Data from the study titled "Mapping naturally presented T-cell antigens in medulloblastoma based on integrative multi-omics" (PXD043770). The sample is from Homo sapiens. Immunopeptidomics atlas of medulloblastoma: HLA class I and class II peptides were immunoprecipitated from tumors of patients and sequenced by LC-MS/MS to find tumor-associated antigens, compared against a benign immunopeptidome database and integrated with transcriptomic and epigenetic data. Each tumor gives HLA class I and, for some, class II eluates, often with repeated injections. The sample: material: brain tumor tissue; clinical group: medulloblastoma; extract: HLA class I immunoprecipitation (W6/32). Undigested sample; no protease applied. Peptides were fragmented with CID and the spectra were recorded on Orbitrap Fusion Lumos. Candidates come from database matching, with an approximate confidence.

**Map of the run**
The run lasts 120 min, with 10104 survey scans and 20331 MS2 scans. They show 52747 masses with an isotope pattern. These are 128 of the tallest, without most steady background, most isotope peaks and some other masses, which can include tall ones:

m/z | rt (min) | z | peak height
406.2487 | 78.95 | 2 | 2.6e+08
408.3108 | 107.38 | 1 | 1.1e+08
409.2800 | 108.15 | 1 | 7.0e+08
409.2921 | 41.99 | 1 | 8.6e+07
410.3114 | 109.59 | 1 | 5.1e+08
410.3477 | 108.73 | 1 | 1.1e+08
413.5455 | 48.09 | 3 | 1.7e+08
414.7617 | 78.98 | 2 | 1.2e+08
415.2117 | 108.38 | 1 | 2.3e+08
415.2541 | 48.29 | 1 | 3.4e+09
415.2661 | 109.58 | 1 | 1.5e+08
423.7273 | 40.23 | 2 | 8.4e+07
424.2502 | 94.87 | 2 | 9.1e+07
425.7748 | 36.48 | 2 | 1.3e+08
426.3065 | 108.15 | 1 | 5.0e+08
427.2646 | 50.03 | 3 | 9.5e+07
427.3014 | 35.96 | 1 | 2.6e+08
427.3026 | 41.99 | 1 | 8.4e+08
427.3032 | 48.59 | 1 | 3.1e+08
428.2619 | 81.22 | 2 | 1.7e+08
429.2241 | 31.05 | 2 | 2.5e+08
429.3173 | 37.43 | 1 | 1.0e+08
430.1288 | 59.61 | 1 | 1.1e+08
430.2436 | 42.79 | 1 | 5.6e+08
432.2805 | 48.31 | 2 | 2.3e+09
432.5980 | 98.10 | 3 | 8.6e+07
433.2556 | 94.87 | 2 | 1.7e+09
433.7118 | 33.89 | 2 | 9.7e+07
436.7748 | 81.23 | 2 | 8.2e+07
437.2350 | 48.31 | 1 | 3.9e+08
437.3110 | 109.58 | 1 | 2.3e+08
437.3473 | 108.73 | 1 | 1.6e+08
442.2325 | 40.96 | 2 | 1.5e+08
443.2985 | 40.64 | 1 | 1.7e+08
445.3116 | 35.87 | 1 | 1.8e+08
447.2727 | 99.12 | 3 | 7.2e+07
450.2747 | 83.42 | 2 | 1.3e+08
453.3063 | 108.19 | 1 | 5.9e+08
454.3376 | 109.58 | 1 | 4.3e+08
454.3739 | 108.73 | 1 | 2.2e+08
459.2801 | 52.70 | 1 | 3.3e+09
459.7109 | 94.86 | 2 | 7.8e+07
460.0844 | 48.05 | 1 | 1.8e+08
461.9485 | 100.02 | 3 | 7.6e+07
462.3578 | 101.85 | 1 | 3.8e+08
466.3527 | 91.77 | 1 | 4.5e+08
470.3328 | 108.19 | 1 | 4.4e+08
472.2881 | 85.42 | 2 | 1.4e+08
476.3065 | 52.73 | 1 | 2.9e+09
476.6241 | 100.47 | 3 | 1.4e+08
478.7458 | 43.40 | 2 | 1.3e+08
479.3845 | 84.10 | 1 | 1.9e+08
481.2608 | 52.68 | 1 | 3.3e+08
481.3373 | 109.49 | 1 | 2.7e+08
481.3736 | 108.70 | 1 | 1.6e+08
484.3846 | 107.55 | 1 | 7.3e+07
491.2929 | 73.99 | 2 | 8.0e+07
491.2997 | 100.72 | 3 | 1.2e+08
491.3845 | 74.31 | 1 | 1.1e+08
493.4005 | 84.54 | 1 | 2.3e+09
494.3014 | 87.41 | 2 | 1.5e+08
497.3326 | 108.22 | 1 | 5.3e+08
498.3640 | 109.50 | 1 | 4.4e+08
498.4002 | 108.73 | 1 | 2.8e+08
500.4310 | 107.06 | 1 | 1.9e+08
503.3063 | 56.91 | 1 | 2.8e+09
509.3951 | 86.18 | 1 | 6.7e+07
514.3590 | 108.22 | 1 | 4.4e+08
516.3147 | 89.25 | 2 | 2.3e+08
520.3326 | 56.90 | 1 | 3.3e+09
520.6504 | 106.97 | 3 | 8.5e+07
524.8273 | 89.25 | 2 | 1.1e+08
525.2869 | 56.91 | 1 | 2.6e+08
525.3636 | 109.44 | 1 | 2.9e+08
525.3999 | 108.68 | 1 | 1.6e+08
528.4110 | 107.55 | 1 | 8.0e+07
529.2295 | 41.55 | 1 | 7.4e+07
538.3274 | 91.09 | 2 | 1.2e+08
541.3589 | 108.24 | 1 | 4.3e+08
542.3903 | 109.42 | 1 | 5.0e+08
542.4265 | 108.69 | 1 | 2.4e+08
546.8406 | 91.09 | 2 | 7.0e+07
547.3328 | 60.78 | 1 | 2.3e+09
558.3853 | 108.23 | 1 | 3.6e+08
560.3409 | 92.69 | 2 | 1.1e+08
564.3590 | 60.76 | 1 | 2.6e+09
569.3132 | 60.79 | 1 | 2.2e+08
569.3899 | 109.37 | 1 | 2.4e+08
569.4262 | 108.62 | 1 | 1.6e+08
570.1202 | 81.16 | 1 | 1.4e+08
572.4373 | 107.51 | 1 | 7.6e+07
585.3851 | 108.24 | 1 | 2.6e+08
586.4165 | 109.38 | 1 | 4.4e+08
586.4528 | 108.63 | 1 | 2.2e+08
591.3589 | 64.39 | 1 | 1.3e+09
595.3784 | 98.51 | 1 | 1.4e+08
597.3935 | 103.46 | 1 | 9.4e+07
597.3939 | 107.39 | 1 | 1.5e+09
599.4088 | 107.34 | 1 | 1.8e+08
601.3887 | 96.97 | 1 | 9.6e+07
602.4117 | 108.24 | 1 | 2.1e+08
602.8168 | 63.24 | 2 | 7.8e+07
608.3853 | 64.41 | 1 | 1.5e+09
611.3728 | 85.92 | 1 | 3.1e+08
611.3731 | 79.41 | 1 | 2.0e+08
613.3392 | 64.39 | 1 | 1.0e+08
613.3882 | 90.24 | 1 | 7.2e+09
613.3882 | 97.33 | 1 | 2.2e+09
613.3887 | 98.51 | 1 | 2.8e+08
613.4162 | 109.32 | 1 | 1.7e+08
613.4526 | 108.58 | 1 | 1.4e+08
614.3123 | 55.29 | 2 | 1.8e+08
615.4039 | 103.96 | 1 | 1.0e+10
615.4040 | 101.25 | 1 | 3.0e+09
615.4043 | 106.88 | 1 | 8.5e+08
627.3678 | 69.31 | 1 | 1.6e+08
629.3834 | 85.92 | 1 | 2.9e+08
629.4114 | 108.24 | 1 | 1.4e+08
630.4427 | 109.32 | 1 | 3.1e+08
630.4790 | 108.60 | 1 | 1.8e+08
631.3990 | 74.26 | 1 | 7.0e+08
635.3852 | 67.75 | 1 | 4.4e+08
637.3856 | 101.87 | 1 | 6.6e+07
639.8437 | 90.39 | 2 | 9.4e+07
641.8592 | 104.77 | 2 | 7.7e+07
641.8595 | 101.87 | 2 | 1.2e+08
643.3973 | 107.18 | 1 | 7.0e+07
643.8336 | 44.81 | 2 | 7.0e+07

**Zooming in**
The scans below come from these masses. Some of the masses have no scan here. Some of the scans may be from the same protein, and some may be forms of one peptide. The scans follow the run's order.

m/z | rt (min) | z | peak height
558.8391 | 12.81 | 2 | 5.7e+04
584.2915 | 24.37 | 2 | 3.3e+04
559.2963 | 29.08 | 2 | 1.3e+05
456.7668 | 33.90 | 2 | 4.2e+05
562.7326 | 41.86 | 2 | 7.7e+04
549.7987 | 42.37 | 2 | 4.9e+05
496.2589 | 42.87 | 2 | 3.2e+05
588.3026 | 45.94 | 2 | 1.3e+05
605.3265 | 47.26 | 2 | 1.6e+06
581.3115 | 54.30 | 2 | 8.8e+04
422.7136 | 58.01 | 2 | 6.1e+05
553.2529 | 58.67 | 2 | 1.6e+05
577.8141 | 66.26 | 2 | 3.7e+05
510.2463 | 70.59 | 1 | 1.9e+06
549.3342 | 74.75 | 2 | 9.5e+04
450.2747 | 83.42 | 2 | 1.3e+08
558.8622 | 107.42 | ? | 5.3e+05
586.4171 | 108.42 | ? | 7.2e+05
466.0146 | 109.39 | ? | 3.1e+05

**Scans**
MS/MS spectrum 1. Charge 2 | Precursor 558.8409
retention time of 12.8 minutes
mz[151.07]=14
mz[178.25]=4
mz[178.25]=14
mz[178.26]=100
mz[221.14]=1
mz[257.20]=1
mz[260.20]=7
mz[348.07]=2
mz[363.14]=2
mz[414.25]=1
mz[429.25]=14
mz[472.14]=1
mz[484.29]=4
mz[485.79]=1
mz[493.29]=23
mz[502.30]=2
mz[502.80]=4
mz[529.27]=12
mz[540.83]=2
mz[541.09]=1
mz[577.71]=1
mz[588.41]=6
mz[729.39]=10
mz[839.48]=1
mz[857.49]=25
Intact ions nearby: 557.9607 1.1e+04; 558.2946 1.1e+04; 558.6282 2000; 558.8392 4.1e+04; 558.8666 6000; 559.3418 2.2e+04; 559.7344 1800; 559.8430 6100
Ranking: {"REKDTVKKL": "98%"}
What each peak is: 857.49 [b7], 493.29 [b8++], 429.25 [b7++], 529.27 [b4], 729.39 [b6], 260.20 [y2], 588.41 [y5], 484.29 [b8-H2O++], 414.25 [b3], 257.20 [internal KK], 839.48 [b7-H2O]

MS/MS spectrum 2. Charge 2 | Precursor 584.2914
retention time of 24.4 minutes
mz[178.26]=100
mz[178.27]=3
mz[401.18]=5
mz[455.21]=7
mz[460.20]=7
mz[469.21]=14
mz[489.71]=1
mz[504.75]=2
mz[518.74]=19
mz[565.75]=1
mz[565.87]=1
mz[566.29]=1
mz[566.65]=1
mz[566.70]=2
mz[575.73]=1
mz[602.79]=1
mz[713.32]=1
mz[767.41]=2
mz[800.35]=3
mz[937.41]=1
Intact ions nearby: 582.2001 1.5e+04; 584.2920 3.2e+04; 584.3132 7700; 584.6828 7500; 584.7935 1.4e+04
Ranking: {"REDSPQSHVL": "99%"}
What each peak is: 518.74 [b9++], 469.21 [b8++], 460.20 [b8-H2O++], 401.18 [b3], 800.35 [b7], 767.41 [y7], 937.41 [b8], 713.32 [b6]

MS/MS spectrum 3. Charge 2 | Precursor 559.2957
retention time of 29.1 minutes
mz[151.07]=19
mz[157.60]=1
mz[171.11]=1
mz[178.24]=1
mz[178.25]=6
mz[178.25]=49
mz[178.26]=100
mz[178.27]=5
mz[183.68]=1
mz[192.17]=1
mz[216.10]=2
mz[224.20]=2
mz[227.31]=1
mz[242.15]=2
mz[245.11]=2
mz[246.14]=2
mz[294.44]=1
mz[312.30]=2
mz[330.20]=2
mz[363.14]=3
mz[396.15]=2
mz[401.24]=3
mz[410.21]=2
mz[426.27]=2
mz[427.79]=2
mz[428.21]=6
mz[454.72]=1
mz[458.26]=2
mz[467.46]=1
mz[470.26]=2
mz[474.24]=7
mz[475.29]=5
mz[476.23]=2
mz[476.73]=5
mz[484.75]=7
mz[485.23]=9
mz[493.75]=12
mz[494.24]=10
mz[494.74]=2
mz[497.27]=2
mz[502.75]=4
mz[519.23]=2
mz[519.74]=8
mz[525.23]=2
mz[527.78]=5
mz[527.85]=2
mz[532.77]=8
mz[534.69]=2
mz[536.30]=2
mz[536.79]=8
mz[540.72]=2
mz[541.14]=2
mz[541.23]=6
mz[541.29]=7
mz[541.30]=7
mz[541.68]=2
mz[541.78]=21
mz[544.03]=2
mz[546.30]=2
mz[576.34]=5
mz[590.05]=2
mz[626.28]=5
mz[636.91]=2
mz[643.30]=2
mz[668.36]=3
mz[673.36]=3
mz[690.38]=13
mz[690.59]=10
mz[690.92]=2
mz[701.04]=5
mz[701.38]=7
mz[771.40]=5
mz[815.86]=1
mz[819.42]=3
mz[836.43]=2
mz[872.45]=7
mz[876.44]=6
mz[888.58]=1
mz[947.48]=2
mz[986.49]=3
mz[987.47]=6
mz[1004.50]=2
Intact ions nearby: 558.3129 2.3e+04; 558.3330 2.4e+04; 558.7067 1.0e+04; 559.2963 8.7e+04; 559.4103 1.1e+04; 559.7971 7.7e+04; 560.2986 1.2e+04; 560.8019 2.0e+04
Ranking: {"LGAGENTKTNL": "99%"}
What each peak is: 690.38 [y6], 493.75 [b10++], 494.24 [y10-NH3++], 485.23 [b10-NH3++], 474.24 [y9++], 484.75 [b10-H2O++], 872.45 [b9], 876.44 [y8], 428.21 [b5], 987.47 [y10-NH3], 475.29 [y4], 771.40 [b8], 576.34 [y5], 626.28 [b7-NH3], 502.75 [y10++], 673.36 [y6-NH3], 986.49 [b10], 819.42 [y7], 1004.50 [y10], 246.14 [y2], 643.30 [b7], 525.23 [b6-NH3], 947.48 [y9], 242.15 [b3], 458.26 [y4-NH3], 171.11 [b2]

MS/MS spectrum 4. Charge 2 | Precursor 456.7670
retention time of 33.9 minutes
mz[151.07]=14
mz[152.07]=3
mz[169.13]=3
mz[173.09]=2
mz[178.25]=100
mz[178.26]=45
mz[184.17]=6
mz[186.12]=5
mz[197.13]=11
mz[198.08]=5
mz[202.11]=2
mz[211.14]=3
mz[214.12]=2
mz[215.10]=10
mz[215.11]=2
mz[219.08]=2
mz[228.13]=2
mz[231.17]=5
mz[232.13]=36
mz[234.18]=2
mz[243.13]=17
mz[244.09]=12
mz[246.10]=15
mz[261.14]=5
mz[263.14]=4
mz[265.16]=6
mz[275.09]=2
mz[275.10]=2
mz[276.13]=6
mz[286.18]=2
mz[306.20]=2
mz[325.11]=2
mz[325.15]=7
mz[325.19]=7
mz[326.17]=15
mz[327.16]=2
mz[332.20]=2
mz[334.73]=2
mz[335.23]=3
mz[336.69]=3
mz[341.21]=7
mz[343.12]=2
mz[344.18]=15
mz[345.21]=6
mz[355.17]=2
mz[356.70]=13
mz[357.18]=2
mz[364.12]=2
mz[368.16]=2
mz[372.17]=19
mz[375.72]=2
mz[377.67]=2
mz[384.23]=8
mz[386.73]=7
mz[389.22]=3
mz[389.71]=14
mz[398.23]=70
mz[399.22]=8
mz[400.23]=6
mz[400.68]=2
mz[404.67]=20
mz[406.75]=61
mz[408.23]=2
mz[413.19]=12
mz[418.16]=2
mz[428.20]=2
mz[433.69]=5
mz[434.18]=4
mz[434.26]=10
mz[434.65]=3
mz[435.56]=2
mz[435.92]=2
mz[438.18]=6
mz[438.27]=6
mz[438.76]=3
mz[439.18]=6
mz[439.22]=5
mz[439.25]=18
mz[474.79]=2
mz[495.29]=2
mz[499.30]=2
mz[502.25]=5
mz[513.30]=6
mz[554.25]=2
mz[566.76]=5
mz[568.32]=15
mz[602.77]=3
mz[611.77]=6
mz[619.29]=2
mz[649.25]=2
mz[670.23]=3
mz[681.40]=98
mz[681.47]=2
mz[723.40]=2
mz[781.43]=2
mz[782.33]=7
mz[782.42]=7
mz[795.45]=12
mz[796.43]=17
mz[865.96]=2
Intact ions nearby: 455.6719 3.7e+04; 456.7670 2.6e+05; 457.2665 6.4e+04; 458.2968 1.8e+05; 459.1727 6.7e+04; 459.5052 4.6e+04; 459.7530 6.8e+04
Ranking: {"VRGSPAINV": "75%", "other": "25%"}
What each peak is: 681.40 [b7], 398.23 [b8++], 232.13 [y2], 796.43 [y8-NH3], 568.32 [b6], 389.71 [b8-NH3++], 795.45 [b8], 215.10 [y2-NH3], 399.22 [y4-NH3], 341.21 [b7++], 400.23 [b4], 345.21 [y3], 513.30 [y5], 389.22 [b8-H2O++], 214.12 [y2-H2O], 332.20 [b7-H2O++]

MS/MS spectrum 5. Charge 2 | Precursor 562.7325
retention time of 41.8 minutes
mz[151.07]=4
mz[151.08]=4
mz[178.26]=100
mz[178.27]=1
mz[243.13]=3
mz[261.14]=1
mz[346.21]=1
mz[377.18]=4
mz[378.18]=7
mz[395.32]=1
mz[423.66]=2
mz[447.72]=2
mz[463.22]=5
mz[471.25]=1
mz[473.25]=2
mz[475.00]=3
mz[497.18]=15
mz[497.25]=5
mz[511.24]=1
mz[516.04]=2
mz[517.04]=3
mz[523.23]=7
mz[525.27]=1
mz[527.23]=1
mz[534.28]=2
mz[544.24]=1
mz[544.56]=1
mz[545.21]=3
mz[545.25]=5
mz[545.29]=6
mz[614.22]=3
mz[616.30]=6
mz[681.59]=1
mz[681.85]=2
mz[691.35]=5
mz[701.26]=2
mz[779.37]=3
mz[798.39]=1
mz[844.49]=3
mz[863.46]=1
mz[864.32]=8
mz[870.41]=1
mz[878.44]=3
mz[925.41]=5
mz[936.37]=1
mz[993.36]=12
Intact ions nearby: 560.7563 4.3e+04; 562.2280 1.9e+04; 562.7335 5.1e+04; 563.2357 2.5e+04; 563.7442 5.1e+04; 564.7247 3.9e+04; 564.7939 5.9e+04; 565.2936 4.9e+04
Ranking: {"HESMESYEL": "95%"}
What each peak is: 497.18 [b8++], 993.36 [b8], 864.32 [b7], 614.22 [b5], 243.13 [y2-H2O], 423.66 [b7-H2O++], 701.26 [b6], 261.14 [y2], 511.24 [y4]

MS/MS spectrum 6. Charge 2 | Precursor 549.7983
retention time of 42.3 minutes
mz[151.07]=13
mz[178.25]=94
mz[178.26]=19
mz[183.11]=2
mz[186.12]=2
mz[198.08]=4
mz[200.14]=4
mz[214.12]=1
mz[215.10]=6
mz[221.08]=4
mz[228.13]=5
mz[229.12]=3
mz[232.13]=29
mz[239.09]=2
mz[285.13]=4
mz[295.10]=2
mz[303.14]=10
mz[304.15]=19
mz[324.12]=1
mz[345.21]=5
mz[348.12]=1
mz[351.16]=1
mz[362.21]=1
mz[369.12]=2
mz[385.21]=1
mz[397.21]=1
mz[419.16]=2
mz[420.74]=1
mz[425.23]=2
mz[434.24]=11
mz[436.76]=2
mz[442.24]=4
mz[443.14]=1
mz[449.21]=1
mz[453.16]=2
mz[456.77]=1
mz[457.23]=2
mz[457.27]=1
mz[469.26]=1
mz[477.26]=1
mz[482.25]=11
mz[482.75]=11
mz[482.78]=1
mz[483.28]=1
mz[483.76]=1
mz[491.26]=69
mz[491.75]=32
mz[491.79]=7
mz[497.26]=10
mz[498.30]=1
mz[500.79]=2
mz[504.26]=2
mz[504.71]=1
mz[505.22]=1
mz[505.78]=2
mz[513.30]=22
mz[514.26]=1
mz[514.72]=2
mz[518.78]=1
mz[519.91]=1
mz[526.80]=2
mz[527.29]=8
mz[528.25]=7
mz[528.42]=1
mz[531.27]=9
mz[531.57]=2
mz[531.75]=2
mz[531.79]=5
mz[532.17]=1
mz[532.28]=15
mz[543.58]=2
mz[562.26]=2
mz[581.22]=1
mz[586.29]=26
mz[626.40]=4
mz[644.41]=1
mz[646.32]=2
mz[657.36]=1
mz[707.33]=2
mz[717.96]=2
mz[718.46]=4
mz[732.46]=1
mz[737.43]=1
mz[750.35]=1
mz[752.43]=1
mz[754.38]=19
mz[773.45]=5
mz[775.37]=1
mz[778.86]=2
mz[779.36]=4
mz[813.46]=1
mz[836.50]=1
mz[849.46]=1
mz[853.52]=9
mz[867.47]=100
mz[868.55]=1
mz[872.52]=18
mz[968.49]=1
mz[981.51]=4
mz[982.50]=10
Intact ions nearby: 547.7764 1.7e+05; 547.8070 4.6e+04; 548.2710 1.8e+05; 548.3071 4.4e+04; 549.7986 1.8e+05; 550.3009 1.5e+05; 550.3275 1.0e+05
Ranking: {"DAVRGSPAINV": "99%"}
What each peak is: 867.47 [b9], 491.26 [b10++], 232.13 [y2], 586.29 [b6], 513.30 [y5], 754.38 [b8], 482.75 [b10-NH3++], 434.24 [b9++], 482.25 [b10-H2O++], 215.10 [y2-NH3], 345.21 [y3], 228.13 [internal IN], 285.13 [b6-NH3++], 981.51 [b10], 200.14 [internal IN-CO], 442.24 [b4], 425.23 [b9-H2O++], 849.46 [b9-H2O], 657.36 [y7], 813.46 [y8], 483.28 [y10-H2O++], 457.27 [y9++ isotope], 456.77 [y9++], 214.12 [y2-H2O]

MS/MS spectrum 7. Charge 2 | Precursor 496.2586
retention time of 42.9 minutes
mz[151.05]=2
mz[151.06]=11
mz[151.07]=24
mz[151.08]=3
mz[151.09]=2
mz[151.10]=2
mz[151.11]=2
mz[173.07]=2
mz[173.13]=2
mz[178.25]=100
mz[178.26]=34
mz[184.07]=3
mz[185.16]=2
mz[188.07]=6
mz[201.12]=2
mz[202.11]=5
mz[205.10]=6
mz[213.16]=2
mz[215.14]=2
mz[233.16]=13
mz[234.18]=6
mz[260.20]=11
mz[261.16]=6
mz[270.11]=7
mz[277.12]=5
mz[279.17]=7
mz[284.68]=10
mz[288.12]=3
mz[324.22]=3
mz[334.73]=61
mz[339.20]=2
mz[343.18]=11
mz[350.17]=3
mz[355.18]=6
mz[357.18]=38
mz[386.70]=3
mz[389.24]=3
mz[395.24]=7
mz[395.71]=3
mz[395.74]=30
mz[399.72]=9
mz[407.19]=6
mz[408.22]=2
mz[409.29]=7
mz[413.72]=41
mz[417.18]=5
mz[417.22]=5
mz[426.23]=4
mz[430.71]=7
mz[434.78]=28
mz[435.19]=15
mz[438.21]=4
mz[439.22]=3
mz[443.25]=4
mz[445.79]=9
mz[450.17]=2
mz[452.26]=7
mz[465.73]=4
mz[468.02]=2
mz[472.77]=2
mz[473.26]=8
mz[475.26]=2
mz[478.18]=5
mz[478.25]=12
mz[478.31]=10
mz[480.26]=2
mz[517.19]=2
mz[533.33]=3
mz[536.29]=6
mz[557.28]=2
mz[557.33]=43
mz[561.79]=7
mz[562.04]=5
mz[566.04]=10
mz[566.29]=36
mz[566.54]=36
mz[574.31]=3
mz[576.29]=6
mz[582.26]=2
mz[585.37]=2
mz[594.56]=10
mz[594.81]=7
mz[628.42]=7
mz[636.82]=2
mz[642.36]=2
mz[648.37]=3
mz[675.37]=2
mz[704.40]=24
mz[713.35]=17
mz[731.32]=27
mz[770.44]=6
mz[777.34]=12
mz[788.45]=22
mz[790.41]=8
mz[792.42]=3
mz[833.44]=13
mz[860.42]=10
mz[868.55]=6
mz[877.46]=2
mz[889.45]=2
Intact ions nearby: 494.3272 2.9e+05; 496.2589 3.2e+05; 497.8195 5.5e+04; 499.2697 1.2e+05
Ranking: {"ASEFPAEKL": "99%"}
What each peak is: 557.33 [y5], 704.40 [y6], 435.19 [b4], 833.44 [y7], 260.20 [y2], 860.42 [b8], 270.11 [b3-H2O], 279.17 [y5++], 430.71 [b8++], 407.19 [a4], 417.18 [b4-H2O], 417.22 [y7++], 443.25 [y4-NH3], 389.24 [y3], 288.12 [b3], 408.22 [y7-H2O++]

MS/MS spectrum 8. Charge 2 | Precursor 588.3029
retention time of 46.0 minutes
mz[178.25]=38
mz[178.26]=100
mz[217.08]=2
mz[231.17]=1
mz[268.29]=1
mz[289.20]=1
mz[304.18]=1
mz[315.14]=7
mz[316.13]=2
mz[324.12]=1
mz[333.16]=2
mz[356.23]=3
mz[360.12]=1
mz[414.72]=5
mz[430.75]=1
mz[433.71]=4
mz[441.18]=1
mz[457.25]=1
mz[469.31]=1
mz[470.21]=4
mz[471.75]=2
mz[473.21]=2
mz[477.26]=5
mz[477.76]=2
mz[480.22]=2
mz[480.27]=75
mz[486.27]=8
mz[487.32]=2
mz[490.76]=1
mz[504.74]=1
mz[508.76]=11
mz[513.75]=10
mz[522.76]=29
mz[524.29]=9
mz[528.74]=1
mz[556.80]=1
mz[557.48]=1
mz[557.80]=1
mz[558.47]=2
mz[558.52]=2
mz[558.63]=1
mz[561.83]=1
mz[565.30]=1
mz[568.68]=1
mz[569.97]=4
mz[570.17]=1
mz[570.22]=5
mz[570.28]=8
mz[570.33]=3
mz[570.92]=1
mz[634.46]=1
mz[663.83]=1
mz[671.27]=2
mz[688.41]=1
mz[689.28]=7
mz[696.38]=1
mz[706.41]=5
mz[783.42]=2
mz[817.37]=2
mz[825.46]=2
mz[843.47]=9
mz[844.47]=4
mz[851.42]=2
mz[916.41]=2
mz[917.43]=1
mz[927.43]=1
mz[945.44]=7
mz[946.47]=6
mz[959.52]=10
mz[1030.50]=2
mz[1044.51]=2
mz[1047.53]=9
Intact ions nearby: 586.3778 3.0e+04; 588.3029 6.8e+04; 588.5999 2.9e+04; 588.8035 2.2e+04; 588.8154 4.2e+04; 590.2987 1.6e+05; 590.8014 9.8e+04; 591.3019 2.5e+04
Ranking: {"SEPDM[Oxidation]IKQVL": "98%"}
What each peak is: 480.27 [y8++], 522.76 [b9++], 959.52 [y8], 513.75 [b9-H2O++], 689.28 [b6], 945.44 [b8], 844.47 [y7-H2O], 356.23 [internal KQV], 487.32 [y4], 471.75 [y8-NH3++], 817.37 [b7], 671.27 [b6-H2O], 217.08 [b2], 1044.51 [b9], 927.43 [b8-H2O], 469.31 [y4-H2O], 231.17 [y2], 360.12 [internal PDM[Oxidation]]

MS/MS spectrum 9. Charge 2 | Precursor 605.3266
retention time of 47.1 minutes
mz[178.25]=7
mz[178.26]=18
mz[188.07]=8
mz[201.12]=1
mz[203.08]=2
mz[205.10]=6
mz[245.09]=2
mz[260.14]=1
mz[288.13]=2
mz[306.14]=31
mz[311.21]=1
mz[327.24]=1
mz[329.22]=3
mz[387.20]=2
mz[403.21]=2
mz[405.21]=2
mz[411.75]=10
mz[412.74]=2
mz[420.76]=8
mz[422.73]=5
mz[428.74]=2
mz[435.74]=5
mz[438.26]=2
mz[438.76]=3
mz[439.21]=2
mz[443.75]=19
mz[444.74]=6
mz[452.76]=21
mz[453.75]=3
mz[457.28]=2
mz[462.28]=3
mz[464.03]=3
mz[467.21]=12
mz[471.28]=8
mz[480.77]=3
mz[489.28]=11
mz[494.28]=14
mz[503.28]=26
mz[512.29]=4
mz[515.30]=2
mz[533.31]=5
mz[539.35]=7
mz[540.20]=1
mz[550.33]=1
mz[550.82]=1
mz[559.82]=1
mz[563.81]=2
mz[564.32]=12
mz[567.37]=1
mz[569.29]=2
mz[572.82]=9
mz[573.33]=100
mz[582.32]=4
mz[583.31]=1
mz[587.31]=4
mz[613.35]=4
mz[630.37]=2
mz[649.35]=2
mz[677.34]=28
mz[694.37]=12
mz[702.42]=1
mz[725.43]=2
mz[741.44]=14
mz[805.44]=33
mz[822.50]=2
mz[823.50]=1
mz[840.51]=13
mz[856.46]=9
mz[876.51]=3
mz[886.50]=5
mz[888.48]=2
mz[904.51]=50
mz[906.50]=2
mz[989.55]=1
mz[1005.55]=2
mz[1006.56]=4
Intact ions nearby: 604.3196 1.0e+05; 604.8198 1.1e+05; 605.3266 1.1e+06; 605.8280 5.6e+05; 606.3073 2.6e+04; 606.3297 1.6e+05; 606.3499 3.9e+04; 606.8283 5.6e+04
Ranking: {"RM[Oxidation]YPLKVTW": "99%"}
What each peak is: 573.33 [precursor-CH4SO++], 904.51 [b7], 805.44 [b6], 306.14 [y2], 677.34 [b5], 503.28 [b8++], 452.76 [b7++], 443.75 [b7-H2O++], 494.28 [b8-H2O++], 741.44 [b6-CH4SO], 840.51 [b7-CH4SO], 467.21 [b3], 539.35 [internal PLKVT], 205.10 [y1], 886.50 [b7-H2O], 533.31 [y4], 613.35 [b5-CH4SO], 329.22 [internal KVT], 876.51 [a7], 405.21 [y3], 439.21 [a3], 387.20 [y3-H2O], 288.13 [y2-H2O], 1005.55 [b8], 725.43 [y6-H2O], 649.35 [a5], 403.21 [b3-CH4SO], 515.30 [y4-H2O], 201.12 [internal VT], 311.21 [internal KVT-H2O], 989.55 [y8-CH4SO]

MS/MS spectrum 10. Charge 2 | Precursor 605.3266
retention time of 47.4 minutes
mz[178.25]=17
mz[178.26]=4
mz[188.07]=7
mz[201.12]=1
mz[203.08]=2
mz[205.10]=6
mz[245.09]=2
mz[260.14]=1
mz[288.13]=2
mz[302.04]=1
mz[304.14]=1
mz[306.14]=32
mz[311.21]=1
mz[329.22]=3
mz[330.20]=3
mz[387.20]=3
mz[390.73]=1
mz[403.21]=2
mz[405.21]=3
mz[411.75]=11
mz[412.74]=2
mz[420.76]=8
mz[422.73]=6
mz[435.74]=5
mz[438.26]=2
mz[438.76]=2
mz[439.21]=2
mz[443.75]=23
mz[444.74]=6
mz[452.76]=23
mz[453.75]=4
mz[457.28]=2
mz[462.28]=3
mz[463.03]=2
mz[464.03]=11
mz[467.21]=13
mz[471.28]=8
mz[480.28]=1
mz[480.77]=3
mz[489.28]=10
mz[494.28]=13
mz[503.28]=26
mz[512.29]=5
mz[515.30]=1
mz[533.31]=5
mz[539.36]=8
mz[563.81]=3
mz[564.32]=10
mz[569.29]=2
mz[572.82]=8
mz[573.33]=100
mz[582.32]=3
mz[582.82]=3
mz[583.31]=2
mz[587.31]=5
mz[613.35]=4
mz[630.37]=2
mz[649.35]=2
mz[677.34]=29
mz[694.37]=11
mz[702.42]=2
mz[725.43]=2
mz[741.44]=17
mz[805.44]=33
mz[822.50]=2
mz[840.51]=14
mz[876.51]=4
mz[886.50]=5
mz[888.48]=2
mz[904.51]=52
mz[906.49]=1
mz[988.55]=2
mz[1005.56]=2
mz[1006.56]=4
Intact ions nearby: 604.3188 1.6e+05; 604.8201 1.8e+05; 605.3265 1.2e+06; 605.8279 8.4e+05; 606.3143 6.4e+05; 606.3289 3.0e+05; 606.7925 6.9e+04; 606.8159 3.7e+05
Same precursor as scan 9 and at about the same time. The peaks in common include scan 9's b7, b7++, b8, b8++, y1, y2, y3 and y4.
Ranking: {"RM[Oxidation]YPLKVTW": "99%"}
What each peak is: 573.33 [precursor-CH4SO++], 904.51 [b7], 805.44 [b6], 306.14 [y2], 677.34 [b5], 503.28 [b8++], 452.76 [b7++], 443.75 [b7-H2O++], 741.44 [b6-CH4SO], 840.51 [b7-CH4SO], 467.21 [b3], 494.28 [b8-H2O++], 539.36 [internal PLKVT], 205.10 [y1], 533.31 [y4], 886.50 [b7-H2O], 613.35 [b5-CH4SO], 876.51 [a7], 329.22 [internal KVT], 387.20 [y3-H2O], 405.21 [y3], 439.21 [a3], 288.13 [y2-H2O], 403.21 [b3-CH4SO], 1005.56 [b8], 725.43 [y6-H2O], 649.35 [a5], 304.14 [b2], 515.30 [y4-H2O], 311.21 [internal KVT-H2O], 201.12 [internal VT]

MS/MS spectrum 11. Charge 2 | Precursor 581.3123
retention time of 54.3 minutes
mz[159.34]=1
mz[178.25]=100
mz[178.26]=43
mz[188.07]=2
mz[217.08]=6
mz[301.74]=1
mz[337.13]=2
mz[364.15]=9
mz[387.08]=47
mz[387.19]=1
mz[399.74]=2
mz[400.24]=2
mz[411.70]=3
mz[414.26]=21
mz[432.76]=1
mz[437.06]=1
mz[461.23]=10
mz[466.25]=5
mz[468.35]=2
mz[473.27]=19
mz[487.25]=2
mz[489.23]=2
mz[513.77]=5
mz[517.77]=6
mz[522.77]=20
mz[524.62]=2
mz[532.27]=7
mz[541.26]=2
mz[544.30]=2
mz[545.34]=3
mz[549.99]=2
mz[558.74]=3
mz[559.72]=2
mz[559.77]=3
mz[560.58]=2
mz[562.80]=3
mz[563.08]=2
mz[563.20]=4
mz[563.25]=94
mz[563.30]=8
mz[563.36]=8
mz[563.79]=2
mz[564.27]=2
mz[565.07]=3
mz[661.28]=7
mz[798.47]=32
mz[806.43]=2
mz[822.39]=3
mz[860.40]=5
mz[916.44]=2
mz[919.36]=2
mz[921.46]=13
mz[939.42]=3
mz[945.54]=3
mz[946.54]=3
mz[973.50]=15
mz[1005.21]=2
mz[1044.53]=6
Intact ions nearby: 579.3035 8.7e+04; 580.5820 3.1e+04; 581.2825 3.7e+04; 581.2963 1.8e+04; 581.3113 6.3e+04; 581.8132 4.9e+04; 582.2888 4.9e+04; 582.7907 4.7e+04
Ranking: {"SEFPAEKLAAV": "98%"}
What each peak is: 798.47 [y8], 522.77 [b10++], 473.27 [y9++], 973.50 [b9], 364.15 [b3], 661.28 [b6], 217.08 [b2], 1044.53 [b10], 513.77 [b10-H2O++], 946.54 [y9 isotope], 945.54 [y9], 487.25 [b9++], 399.74 [y8++]

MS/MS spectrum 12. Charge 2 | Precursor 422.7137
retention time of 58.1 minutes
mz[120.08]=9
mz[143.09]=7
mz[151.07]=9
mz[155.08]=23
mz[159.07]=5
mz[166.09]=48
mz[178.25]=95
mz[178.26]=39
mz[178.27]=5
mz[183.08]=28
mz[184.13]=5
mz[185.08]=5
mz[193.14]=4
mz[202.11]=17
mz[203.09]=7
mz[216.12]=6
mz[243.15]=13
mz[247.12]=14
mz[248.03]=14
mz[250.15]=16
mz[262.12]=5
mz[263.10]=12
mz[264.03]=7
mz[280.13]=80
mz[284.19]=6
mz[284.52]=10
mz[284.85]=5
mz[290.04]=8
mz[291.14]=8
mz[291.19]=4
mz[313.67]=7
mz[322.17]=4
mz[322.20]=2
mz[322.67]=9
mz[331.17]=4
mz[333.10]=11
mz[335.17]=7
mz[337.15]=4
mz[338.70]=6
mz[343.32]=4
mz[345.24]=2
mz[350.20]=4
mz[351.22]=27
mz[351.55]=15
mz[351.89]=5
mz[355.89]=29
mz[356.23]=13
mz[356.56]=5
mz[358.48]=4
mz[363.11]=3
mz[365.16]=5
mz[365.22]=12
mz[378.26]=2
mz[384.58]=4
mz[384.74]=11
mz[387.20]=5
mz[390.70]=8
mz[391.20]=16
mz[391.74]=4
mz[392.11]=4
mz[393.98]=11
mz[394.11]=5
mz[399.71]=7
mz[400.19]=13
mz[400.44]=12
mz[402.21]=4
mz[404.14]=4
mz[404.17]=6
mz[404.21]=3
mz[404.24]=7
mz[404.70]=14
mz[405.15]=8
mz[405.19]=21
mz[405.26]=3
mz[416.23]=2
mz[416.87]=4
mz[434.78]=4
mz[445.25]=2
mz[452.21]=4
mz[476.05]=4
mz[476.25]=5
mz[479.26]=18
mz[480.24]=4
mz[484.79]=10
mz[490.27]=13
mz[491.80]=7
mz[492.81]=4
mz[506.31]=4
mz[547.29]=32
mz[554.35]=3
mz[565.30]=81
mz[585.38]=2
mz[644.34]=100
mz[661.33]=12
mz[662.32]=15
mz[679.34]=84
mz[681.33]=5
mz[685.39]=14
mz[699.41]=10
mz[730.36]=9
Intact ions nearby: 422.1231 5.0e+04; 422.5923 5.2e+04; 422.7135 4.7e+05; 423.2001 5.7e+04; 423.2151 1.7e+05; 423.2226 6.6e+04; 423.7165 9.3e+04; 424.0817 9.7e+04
Ranking: {"EAPGPINF": "99%"}
What each peak is: 644.34 [y6], 679.34 [b7], 565.30 [b6], 280.13 [y2], 166.09 [y1], 547.29 [y5], 183.08 [b2-H2O], 479.26 [internal PGPIN], 662.32 [b7-NH3], 490.27 [y4], 365.22 [internal PGPI], 661.33 [b7-H2O], 263.10 [y2-NH3], 120.08 [imm F], 262.12 [y2-H2O], 337.15 [b4-H2O], 452.21 [b5]

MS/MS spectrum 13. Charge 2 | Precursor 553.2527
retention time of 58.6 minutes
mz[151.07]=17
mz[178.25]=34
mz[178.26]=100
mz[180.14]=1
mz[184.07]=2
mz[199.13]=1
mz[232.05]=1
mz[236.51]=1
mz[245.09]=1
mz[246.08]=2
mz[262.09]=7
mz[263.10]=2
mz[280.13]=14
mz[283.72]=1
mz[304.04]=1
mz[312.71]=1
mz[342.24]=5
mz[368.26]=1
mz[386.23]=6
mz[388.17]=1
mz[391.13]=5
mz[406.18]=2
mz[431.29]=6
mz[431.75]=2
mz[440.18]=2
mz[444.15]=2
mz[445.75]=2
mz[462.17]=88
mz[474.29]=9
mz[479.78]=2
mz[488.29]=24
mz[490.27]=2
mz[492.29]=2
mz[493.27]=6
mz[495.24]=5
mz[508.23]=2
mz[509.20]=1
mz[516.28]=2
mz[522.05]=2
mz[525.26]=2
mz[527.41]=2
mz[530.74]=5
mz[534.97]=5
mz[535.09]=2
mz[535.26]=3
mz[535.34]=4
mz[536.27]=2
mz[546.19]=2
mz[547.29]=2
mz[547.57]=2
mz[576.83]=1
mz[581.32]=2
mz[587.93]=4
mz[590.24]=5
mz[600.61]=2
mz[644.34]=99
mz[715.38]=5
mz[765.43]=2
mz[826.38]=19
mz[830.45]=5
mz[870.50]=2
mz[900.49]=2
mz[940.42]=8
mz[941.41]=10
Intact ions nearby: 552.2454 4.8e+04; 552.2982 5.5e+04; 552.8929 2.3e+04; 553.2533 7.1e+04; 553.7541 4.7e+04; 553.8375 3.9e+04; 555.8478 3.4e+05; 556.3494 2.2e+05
Relative to scan 12, the neutral mass is about 261.08 Da heavier. Recurring here: scan 12's y2, y4, y5 and y6. Shifted by that mass: that scan's b6 to 826.38 (b8 here), b7 to 940.42 (b9 here).
Ranking: {"M[Oxidation]NEAPGPINF": "99%"}
What each peak is: 644.34 [y6], 462.17 [b4], 826.38 [b8], 280.13 [y2], 940.42 [b9], 262.09 [b2], 715.38 [y7], 391.13 [b3], 547.29 [y5], 263.10 [y2-NH3], 490.27 [y4], 444.15 [b4-H2O]

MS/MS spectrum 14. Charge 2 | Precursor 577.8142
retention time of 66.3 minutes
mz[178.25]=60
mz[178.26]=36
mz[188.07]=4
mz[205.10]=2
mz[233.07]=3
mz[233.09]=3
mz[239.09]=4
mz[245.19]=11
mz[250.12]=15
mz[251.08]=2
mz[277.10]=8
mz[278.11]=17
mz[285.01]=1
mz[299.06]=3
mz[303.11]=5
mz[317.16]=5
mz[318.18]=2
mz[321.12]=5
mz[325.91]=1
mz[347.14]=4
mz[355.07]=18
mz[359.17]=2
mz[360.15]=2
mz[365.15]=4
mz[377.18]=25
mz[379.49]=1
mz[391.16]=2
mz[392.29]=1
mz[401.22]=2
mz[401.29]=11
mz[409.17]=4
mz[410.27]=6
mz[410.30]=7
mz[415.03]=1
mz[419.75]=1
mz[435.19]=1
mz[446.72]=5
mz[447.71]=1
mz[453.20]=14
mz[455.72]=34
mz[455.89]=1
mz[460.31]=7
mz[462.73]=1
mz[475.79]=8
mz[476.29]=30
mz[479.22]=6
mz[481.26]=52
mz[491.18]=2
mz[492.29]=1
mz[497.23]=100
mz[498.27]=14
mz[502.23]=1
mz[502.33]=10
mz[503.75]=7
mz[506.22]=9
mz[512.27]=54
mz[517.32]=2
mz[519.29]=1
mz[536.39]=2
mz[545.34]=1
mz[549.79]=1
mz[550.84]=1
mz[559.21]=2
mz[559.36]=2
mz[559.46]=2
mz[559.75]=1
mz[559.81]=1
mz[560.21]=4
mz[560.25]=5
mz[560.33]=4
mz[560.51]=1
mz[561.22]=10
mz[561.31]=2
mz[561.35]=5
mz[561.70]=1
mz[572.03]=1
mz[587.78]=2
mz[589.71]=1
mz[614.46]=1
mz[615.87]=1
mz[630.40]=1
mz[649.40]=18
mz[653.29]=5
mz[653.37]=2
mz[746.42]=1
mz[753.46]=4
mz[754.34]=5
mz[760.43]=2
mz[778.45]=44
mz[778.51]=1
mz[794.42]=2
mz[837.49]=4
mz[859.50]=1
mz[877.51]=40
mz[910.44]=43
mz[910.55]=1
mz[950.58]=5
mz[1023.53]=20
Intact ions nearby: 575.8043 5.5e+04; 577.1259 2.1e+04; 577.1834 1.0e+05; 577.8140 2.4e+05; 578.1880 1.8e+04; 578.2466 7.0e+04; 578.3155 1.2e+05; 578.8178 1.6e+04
Ranking: {"NYVEFTRIL": "99%"}
What each peak is: 512.27 [b8++], 778.45 [y6], 910.44 [b7], 877.51 [y7], 455.72 [b7++], 377.18 [b3], 1023.53 [b8], 649.40 [y5], 278.11 [b2], 250.12 [a2], 245.19 [y2], 401.29 [y3], 502.33 [y4], 506.22 [b4], 503.75 [b8-NH3++], 754.34 [b6], 653.29 [b5], 446.72 [b7-H2O++], 359.17 [b3-H2O], 360.15 [b3-NH3], 760.43 [y6-H2O], 859.50 [y7-H2O]

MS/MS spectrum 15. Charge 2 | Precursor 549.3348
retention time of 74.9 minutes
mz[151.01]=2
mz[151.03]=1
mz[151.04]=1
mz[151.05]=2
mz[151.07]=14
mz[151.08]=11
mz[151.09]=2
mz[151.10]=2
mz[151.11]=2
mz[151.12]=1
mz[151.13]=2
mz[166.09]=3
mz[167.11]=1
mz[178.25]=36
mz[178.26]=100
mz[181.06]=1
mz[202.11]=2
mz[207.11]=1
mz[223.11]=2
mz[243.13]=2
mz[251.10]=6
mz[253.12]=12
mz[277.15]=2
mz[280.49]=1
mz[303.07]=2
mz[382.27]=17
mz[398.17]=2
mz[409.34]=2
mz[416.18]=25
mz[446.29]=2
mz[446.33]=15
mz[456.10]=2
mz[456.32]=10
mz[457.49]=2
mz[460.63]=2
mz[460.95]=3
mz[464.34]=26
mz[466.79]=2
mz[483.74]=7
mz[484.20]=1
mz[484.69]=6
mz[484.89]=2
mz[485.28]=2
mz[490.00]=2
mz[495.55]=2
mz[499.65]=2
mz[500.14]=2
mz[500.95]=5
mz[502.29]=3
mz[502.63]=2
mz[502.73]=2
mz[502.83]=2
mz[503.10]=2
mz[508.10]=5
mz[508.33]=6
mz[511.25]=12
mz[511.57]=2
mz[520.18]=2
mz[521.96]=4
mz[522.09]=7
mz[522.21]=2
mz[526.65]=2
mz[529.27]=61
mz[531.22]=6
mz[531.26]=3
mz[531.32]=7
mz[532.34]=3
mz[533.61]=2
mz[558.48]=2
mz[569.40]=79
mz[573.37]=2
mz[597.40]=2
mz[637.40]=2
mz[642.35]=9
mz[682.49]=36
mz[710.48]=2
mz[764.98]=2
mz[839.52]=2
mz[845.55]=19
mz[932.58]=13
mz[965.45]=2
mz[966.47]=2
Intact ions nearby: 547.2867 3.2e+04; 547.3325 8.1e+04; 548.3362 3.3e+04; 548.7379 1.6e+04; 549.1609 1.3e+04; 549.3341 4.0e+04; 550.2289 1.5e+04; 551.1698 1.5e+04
Ranking: {"KTLLIIYSF": "99%"}
What each peak is: 569.40 [b5], 529.27 [y4], 682.49 [b6], 416.18 [y3], 845.55 [b7], 932.58 [b8], 253.12 [y2], 511.25 [y4-H2O], 456.32 [b4], 642.35 [y5], 251.10 [internal YS], 166.09 [y1], 398.17 [y3-H2O], 466.79 [b8++], 277.15 [internal IY], 223.11 [internal YS-CO]

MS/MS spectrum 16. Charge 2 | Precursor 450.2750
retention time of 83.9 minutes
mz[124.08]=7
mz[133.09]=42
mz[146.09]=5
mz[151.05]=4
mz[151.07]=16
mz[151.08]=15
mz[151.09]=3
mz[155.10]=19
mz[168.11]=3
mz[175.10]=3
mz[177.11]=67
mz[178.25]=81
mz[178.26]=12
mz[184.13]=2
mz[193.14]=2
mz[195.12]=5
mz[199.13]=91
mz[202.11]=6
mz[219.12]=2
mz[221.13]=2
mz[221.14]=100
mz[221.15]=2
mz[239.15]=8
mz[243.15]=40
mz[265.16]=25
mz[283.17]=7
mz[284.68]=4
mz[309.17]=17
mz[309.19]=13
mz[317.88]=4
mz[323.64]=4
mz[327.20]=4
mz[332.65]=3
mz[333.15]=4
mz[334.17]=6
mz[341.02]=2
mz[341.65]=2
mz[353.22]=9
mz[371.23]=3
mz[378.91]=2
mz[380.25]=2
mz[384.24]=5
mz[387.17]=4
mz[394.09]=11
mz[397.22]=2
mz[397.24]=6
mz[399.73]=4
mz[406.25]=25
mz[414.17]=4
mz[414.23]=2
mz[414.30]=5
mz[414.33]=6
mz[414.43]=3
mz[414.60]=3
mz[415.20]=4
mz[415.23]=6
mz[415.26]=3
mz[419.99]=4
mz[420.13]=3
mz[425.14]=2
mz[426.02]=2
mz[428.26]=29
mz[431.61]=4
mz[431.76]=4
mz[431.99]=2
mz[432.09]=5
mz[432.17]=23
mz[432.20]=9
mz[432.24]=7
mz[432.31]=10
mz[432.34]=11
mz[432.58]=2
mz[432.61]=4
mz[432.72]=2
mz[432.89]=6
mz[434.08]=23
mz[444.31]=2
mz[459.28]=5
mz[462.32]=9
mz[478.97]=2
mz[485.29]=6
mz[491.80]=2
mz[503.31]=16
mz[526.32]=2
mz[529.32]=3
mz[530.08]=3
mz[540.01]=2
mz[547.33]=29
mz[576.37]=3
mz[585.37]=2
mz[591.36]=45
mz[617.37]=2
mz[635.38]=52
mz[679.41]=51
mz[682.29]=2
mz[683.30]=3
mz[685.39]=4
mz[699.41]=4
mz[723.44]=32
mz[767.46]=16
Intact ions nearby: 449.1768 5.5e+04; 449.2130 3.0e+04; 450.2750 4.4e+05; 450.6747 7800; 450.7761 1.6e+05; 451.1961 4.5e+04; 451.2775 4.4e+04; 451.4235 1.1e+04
Ranking: not identified

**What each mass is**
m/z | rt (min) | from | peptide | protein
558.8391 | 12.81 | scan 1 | REKDTVKKL | RRBP1
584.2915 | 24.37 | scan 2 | REDSPQSHVL | ATP1A2
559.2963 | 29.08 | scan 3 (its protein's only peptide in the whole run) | LGAGENTKTNL | SERPING1 (rests on one peptide)
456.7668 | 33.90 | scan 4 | VRGSPAINV (uncertain) | TTR, if the peptide is right
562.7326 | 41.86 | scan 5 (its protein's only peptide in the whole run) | HESMESYEL | MGP (rests on one peptide)
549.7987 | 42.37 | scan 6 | DAVRGSPAINV | TTR
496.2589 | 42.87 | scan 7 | ASEFPAEKL | KIAA1755
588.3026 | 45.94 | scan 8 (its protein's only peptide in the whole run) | SEPDM[Oxidation]IKQVL | TBXAS1 (rests on one peptide)
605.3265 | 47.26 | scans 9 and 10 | RM[Oxidation]YPLKVTW | ATP1A2
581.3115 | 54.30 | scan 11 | SEFPAEKLAAV | KIAA1755
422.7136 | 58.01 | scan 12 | EAPGPINF | MYL12A (or a close relative)
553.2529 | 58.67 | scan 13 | M[Oxidation]NEAPGPINF | MYL12A (or a close relative)
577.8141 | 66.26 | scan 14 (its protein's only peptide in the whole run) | NYVEFTRIL | MYL9 (rests on one peptide)
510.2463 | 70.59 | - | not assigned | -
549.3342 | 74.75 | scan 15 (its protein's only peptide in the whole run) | KTLLIIYSF | TSPAN7 (rests on one peptide)
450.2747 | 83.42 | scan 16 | likely a PEG-type polymer or detergent, in a series 44.026 Da apart in neutral mass | -
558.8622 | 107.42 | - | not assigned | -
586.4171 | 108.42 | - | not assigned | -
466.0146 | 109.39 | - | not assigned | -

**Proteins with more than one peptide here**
- Scans 2, 9 and 10: 2 peptides of Sodium/potassium-transporting ATPase subunit alpha-2 (ATP1A2, P50993). These scans cover residues 493-502 and 976-984 of its 1020 residues.
- Scans 7 and 11: 2 peptides of Uncharacterized protein KIAA1755 (KIAA1755, Q5JYT7). These scans cover residues 1006-1017 of its 1200 residues.
- Scans 12 and 13: 2 peptides of Myosin regulatory light chain 12A (MYL12A, P19105). These scans cover residues 73-82 of its 171 residues. Each could also come from a close relative.